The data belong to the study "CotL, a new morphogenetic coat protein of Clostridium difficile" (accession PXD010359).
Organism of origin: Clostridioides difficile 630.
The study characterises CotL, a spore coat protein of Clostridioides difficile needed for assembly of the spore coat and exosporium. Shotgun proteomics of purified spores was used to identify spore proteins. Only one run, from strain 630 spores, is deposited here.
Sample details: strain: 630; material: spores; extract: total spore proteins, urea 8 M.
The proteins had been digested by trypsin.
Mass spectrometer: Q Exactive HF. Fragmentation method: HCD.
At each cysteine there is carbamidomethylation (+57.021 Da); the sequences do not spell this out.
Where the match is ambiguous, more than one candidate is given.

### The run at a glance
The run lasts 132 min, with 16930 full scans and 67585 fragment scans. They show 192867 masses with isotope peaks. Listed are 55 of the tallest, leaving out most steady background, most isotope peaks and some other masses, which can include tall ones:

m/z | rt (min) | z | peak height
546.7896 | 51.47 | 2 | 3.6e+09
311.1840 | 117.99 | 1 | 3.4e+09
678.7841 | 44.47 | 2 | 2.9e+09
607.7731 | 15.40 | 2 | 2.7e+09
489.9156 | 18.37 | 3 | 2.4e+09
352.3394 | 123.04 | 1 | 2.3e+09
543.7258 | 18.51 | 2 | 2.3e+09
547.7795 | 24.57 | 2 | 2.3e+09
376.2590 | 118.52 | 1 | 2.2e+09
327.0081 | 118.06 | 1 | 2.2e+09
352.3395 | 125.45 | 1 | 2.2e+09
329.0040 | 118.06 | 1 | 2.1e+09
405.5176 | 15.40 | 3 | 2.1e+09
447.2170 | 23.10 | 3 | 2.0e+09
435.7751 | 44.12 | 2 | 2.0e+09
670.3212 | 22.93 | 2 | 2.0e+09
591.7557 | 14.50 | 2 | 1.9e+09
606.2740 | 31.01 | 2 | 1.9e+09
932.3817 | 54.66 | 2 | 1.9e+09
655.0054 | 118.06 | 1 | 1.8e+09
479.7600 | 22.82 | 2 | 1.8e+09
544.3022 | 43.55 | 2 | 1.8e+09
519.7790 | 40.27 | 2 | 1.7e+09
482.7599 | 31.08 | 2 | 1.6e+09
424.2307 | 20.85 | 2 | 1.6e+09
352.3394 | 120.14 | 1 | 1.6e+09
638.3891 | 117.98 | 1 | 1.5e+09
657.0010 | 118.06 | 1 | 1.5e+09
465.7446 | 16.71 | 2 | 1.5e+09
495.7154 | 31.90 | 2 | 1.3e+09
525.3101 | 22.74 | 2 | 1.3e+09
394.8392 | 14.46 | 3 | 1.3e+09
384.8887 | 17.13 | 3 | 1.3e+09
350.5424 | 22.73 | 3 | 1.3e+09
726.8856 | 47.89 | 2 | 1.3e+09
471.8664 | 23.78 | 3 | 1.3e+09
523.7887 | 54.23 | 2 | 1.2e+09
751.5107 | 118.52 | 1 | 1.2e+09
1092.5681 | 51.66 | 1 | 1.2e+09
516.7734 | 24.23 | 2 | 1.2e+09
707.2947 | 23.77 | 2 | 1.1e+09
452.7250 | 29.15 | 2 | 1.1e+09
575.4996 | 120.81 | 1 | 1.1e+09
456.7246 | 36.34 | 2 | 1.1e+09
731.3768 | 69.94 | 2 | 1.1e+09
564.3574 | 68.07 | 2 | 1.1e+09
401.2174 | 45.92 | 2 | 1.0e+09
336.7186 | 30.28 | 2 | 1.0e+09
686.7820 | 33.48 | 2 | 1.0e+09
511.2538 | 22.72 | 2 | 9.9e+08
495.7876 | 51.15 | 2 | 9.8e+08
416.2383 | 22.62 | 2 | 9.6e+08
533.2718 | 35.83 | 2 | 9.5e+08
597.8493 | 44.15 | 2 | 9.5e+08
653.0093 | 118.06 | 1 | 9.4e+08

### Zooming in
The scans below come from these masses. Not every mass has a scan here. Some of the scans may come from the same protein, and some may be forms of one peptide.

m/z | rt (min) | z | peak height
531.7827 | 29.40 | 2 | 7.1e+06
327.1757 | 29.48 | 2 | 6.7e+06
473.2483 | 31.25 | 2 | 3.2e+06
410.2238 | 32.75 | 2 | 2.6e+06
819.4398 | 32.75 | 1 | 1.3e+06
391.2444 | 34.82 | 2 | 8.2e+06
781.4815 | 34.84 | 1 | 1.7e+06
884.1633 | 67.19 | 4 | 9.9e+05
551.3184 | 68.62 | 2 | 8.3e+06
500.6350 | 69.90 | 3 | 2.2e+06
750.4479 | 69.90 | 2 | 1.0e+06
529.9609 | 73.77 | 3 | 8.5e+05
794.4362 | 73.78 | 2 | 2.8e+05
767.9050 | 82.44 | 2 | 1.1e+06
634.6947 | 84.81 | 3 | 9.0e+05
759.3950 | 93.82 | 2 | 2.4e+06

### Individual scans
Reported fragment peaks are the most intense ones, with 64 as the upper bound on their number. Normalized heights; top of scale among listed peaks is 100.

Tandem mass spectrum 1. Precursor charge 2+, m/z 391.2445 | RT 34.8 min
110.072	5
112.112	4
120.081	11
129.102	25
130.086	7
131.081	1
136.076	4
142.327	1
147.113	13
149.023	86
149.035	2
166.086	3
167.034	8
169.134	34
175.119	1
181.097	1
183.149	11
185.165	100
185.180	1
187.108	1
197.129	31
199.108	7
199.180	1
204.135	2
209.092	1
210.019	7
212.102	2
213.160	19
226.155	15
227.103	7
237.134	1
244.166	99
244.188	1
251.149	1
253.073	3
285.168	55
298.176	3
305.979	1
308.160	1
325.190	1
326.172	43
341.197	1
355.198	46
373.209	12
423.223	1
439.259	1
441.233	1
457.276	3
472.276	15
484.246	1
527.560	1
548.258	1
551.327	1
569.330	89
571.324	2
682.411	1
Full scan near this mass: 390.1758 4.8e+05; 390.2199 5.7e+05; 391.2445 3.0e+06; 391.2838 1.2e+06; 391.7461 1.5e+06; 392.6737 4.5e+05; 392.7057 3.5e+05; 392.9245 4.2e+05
Assignments: 185.17 a2; 244.17 y2; 569.33 y5; 285.17 y5++; 355.20 y3-H2O; 326.17 internal-PVE; 169.13 internal-PV-CO; 197.13 internal-PV; 129.10 y1-H2O; 213.16 b2; 226.16 y2-H2O; 472.28 y4; 147.11 y1; 373.21 y3; 130.09 y1-NH3; 227.10 internal-EP; 199.11 internal-EP-CO; 209.09 internal-EP-H2O; 308.16 internal-PVE-H2O; 423.22 internal-PVEP; 682.41 y6
Possible identities:
1. VLPVEPK (confidence 0.99)

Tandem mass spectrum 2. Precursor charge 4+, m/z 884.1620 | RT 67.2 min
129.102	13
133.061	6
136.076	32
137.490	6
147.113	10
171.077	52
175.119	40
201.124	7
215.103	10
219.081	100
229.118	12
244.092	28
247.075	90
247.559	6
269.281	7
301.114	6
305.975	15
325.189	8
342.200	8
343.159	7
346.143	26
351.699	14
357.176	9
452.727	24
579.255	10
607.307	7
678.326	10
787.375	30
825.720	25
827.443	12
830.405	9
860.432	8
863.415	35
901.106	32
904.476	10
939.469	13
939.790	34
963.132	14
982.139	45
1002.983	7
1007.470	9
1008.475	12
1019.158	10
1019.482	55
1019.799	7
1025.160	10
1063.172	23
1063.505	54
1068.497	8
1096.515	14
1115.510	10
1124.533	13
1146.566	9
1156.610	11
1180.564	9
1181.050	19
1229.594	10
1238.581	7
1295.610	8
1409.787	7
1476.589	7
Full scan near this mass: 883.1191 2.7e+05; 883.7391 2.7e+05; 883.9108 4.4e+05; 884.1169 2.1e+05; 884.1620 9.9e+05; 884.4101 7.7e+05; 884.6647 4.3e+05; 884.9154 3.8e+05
Assignments: 219.08 a2; 247.08 b2; 1019.48 y8; 1063.51 y29+++ isotope; 982.14 y27+++; 175.12 y1; 863.42 y23+++; 901.11 y24+++; 136.08 imm. Y; 787.38 y21+++; 244.09 internal-DQ; 346.14 b3; 825.72 y22+++; 452.73 y7++; 1063.17 y29+++; 963.13 y26+++; 351.70 y5++; 229.12 internal-DI; 1115.51 y20-NH3++; 215.10 internal-VD; 1180.56 y21++; 357.18 internal-GADI; 342.20 internal-DII; 343.16 internal-VDQ; 201.12 internal-DI-CO; 301.11 internal-DQG
Possible identities:
1. DMVDQGADIIDLGGESTRPGHSYVDSDEELRR picked at isotope +1 (confidence 0.90)

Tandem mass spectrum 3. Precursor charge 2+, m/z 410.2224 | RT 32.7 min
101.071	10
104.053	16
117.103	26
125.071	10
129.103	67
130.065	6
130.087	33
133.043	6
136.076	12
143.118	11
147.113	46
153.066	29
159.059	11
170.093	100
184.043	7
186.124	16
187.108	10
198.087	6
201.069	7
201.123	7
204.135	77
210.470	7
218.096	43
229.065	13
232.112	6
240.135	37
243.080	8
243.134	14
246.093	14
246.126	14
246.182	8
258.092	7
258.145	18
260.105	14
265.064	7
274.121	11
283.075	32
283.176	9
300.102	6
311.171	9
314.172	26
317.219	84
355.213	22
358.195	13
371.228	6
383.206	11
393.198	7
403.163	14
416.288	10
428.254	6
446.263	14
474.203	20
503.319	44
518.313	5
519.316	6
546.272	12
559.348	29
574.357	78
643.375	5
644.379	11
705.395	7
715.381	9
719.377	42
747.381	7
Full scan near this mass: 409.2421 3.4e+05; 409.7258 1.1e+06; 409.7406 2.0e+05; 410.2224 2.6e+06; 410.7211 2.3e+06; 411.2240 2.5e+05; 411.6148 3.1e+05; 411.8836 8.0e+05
Assignments: 317.22 y3; 574.36 y6; 204.14 y2; 129.10 y1-H2O; 147.11 y1; 503.32 y5; 218.10 a2; 240.14 internal-ASV-H2O; 130.09 y1-NH3; 258.15 internal-ASV; 104.05 imm. M; 186.12 y2-H2O; 246.09 b2; 229.07 b2-NH3; 187.11 y2-NH3; 416.29 y4; 705.40 y7; 371.23 internal-ASVI; 300.10 b3-NH3
Possible identities:
1. NMASVIGK (confidence 0.99)

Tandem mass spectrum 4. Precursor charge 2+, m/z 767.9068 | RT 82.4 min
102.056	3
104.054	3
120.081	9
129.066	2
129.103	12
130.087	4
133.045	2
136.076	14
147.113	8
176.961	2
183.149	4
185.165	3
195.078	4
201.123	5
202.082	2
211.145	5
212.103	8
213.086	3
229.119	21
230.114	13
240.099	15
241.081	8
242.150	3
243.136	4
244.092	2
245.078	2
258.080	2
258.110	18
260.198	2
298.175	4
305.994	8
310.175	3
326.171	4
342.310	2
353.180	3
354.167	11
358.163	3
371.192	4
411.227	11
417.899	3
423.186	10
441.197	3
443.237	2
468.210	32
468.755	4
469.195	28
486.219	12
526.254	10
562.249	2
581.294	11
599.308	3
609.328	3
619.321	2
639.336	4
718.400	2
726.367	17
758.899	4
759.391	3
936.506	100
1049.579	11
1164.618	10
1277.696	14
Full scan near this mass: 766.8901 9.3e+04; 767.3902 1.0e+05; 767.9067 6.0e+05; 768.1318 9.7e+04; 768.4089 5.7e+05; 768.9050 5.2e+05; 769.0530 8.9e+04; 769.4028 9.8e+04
Assignments: 936.51 y8; 468.21 b4-H2O; 469.20 b4-NH3; 229.12 internal-LD; 258.11 b2; 726.37 y6; 240.10 b2-H2O; 1277.70 y11; 136.08 imm. Y; 230.11 a2; 486.22 b4; 129.10 y1-H2O; 411.23 y3; 354.17 b3-NH3; 1049.58 y9; 581.29 b5-H2O; 526.25 y4; 1164.62 y10; 241.08 b2-NH3; 147.11 y1; 201.12 internal-IS; 211.15 internal-IP; 326.17 internal-DIP; 298.18 internal-PIS; 183.15 internal-IP-CO; 371.19 b3; 468.76 y8++; 758.90 prec-H2O++; 243.14 internal-EL; 639.34 y5; 130.09 y1-NH3; 759.39 prec-NH3++; 353.18 b3-H2O; 358.16 internal-ELD; 310.18 y2; 102.06 imm. E; 599.31 b5
Possible identities:
1. QELDIPISIDTYK (confidence 0.99)

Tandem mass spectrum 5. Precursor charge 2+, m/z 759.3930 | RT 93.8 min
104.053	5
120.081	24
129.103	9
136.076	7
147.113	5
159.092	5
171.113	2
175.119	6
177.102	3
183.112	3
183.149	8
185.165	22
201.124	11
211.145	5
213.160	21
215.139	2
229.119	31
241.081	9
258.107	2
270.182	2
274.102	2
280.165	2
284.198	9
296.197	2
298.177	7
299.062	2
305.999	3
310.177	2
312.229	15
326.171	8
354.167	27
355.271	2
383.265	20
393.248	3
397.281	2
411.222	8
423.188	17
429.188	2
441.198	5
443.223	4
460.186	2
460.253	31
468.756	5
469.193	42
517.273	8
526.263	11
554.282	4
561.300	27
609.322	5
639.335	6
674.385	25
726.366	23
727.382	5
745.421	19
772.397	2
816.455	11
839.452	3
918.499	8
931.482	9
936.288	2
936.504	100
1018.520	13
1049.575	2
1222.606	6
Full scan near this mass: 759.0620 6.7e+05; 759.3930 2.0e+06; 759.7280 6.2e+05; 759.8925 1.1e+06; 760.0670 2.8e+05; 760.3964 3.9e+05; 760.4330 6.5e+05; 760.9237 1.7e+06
Against scan 4, the neutral mass is about 17.03 Da lighter. Shared peaks include that scan's y1, y2, y3, y5, y6, y8 and y8++. Moved by the same mass: scan 4's b2 to 241.08, b3 to 354.17, b4 to 469.19.
Assignments: 936.50 y8; 469.19 b4; 354.17 b3; 726.37 y6; 241.08 b2; 129.10 y1-H2O; 918.50 y8-H2O; 326.17 a3; 411.22 y3; 298.18 internal-PIS; 136.08 imm. Y; 639.34 y5; 468.76 y8++; 147.11 y1; 441.20 a4; 839.45 y7; 310.18 y2; 280.17 internal-PIS-H2O
Possible identities:
1. (pyro)-QELDIPISIDTYK (confidence 0.99)

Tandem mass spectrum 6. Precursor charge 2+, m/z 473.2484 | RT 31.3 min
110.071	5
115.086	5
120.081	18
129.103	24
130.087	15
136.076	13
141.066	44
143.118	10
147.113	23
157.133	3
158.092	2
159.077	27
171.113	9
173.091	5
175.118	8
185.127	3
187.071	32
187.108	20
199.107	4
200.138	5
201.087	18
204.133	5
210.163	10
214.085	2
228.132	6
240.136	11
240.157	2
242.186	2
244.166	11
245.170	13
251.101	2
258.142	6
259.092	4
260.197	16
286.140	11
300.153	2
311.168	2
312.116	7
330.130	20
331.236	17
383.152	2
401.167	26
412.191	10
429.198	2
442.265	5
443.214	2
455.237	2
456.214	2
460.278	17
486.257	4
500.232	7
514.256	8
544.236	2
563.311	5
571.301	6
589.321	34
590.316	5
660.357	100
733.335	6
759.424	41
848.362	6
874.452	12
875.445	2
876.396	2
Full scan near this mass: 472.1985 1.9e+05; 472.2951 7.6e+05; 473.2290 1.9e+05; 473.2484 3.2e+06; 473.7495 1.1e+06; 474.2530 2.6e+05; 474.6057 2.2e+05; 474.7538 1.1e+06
Assignments: 660.36 y6; 759.42 y7; 589.32 y5; 187.07 b2; 159.08 a2; 401.17 internal-AEEA; 129.10 y1-H2O; 147.11 y1; 330.13 internal-AEE; 201.09 internal-AE; 460.28 y4; 331.24 y3; 260.20 y2; 130.09 y1-NH3; 874.45 y8; 286.14 b3; 143.12 internal-VA-CO; 171.11 internal-VA; 258.14 a3; 173.09 internal-AE-CO; 442.27 y4-H2O; 259.09 internal-EE; 157.13 internal-AL-CO; 185.13 internal-AL; 429.20 internal-VAEE; 300.15 internal-VAE; 242.19 y2-H2O; 443.21 internal-EEAL
Possible identities:
1. ADVAEEALK (confidence 0.99)

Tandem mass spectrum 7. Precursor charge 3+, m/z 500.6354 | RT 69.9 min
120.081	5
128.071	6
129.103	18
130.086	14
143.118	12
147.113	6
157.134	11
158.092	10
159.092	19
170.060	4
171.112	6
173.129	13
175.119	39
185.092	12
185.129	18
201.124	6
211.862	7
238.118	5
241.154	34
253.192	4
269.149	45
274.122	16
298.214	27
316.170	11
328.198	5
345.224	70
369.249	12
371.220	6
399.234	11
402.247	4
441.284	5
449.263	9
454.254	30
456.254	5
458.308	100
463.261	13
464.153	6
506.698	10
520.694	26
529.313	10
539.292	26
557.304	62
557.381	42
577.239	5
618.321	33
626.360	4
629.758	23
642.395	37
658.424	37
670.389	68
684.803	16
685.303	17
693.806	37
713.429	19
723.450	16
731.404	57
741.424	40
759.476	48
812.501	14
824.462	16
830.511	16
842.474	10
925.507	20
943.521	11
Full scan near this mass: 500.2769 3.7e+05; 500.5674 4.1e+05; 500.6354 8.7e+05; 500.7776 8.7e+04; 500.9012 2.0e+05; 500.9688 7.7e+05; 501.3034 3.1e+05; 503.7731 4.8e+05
Assignments: 458.31 y4; 345.22 y3; 670.39 b6; 557.30 b5; 759.48 y7; 557.38 y5; 741.42 b7; 175.12 y1; 642.40 a6; 658.42 y6; 539.29 b5-H2O; 925.51 b9-H2O; 713.43 a7; 185.13 internal-IA; 824.46 b8-H2O; 830.51 y8; 812.50 y8-H2O; 463.26 b9-H2O++; 173.13 internal-TV-CO; 143.12 internal-LG-CO; 943.52 b9; 399.23 b3; 157.13 internal-IA-CO; 842.47 b8; 158.09 y1-NH3; 529.31 a5; 171.11 internal-LG; 371.22 b7++; 201.12 internal-TV; 441.28 y4-NH3; 328.20 y3-NH3; 456.25 b4
Possible identities:
1. RLEGTIATTVLGIR (confidence 0.99)

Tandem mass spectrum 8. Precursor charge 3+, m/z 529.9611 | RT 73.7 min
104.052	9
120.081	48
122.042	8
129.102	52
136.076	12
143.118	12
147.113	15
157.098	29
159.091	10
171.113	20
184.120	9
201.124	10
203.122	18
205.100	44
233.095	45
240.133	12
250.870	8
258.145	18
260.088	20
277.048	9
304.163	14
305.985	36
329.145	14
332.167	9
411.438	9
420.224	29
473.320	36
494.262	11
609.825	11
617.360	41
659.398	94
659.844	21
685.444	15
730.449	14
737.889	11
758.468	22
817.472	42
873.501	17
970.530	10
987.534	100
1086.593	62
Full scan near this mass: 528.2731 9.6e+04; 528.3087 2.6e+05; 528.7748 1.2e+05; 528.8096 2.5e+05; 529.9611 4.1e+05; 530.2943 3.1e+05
Assignments: 987.53 y8; 659.40 y5; 1086.59 y9; 129.10 y1-H2O; 233.10 internal-TM; 205.10 internal-TM-CO; 473.32 y4; 157.10 internal-GV; 758.47 y6; 659.84 y11++; 171.11 b2; 258.15 internal-GVT; 873.50 y7; 147.11 y1; 329.15 internal-VND; 143.12 a2; 240.13 internal-GVT-H2O; 737.89 y13++; 201.12 internal-VT; 159.09 imm. W; 104.05 imm. M
Possible identities:
1. LGVTMVNDVWGLRK (confidence 0.99)

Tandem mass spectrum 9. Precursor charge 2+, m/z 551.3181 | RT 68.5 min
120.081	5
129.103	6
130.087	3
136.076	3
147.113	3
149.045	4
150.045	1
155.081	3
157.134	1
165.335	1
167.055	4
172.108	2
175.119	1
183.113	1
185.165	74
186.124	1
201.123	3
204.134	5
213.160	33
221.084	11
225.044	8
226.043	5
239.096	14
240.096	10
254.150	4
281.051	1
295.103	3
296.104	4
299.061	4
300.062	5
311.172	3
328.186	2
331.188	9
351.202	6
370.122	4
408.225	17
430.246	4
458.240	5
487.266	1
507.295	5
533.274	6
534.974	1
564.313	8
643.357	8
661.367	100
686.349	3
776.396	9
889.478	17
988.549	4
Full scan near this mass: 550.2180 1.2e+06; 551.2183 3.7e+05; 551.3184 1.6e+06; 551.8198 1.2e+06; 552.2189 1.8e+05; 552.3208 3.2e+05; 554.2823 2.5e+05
Assignments: 661.37 y7; 185.17 a2; 213.16 b2; 408.23 y4; 889.48 y9; 776.40 y8; 331.19 y7++; 564.31 y6; 129.10 y1-H2O; 351.20 y3; 120.08 imm. F; 204.13 y2; 507.30 y5; 458.24 internal-PGVGF; 254.15 y5++; 988.55 y10; 147.11 y1; 311.17 internal-PGVG; 130.09 y1-NH3; 155.08 internal-PG; 328.19 internal-VLD; 186.12 y2-H2O
Possible identities:
1. IVLDPGVGFGK (confidence 0.99)

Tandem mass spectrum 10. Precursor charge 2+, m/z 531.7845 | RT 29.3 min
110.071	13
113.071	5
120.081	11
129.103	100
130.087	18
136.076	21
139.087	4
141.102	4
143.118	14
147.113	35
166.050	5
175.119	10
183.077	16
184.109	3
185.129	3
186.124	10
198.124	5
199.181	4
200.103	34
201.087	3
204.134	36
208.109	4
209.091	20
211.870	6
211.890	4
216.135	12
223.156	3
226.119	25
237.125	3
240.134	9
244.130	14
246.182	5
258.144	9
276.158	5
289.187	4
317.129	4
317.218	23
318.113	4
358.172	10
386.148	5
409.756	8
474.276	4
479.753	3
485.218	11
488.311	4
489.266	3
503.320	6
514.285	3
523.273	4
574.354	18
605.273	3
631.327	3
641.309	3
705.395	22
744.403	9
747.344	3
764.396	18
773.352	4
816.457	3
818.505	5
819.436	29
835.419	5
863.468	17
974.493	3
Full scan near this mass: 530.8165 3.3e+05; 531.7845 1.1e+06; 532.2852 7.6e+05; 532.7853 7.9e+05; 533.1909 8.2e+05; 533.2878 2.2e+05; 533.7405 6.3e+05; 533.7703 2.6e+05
Against scan 3, the neutral mass is about 243.12 Da heavier. The peaks in common include scan 3's y1, y2, y3, y5, y6 and y7.
Assignments: 129.10 y1-H2O; 204.13 y2; 147.11 y1; 819.44 y8; 226.12 b2-H2O; 317.22 y3; 705.40 y7; 130.09 y1-NH3; 574.35 y6; 244.13 b2; 216.14 a2; 186.12 y2-H2O; 358.17 b3; 258.14 internal-ASV; 240.13 internal-ASV-H2O; 503.32 y5; 317.13 internal-NMA; 523.27 prec-NH3++; 474.28 y9++
Possible identities:
1. DKNMASVIGK (confidence 0.99)

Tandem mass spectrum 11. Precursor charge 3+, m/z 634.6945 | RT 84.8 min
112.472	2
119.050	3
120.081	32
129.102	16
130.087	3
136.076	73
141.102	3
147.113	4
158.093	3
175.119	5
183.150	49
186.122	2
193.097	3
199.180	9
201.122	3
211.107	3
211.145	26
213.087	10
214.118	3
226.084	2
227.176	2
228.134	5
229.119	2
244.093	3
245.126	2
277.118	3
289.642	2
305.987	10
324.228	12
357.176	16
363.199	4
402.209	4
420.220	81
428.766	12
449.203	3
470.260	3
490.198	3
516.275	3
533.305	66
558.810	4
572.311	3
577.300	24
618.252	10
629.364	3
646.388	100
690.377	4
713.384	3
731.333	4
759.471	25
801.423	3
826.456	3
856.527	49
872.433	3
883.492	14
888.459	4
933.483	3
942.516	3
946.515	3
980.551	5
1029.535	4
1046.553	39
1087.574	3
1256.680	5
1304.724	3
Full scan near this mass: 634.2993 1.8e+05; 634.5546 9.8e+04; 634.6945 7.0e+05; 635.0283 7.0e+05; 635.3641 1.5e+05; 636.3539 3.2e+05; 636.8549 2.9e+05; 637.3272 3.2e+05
Assignments: 646.39 y6; 420.22 y4; 136.08 imm. Y; 533.31 y5; 856.53 y8; 183.15 internal-PI-CO; 1046.55 b9; 211.15 internal-PI; 759.47 y7; 357.18 b3; 883.49 b8; 324.23 internal-PIL; 428.77 y8++; 199.18 internal-IL-CO; 228.13 b2; 175.12 y1; 1256.68 b11; 1029.54 b9-NH3; 402.21 y4-H2O; 363.20 y3; 201.12 internal-DL-CO; 629.36 y6-NH3; 572.31 b10++; 158.09 y1-NH3; 244.09 internal-NE; 470.26 b4; 449.20 internal-DLGY; 211.11 b2-NH3; 713.38 b6; 516.28 y5-NH3; 1304.72 y12; 245.13 y2-NH3; 229.12 internal-DL; 227.18 internal-IL; 226.08 internal-NE-H2O
Possible identities:
1. LNELKDLGYPILLGTSR (confidence 0.99)

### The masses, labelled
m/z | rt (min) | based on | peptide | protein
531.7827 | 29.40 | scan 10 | DKNMASVIGK | folP
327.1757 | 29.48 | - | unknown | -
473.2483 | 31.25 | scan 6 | ADVAEEALK | folP
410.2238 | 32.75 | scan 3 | NMASVIGK | folP
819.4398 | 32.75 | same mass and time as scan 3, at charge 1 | NMASVIGK | folP
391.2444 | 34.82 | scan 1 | VLPVEPK | folP
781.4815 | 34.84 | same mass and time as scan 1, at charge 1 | VLPVEPK | folP
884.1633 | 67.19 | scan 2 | DMVDQGADIIDLGGESTRPGHSYVDSDEELRR picked at isotope +1 | folP
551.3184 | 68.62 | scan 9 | IVLDPGVGFGK | folP
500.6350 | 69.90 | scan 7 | RLEGTIATTVLGIR | folP
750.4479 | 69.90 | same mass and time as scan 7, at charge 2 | RLEGTIATTVLGIR | folP
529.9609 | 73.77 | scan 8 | LGVTMVNDVWGLRK | folP
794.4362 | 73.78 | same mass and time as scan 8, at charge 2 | LGVTMVNDVWGLRK | folP
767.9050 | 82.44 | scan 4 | QELDIPISIDTYK | folP
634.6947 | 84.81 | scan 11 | LNELKDLGYPILLGTSR | folP
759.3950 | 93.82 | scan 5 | (pyro)-QELDIPISIDTYK | folP

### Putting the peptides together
- Scans 1, 2, 3, 4, 5, 6, 7, 8, 9, 10 and 11: 10 peptides of Dihydropteroate synthase (folP, Q18BX0). These scans cover residues 43-74, 84-129, 174-184, 196-212, 219-225 and 227-240 of its 267 residues.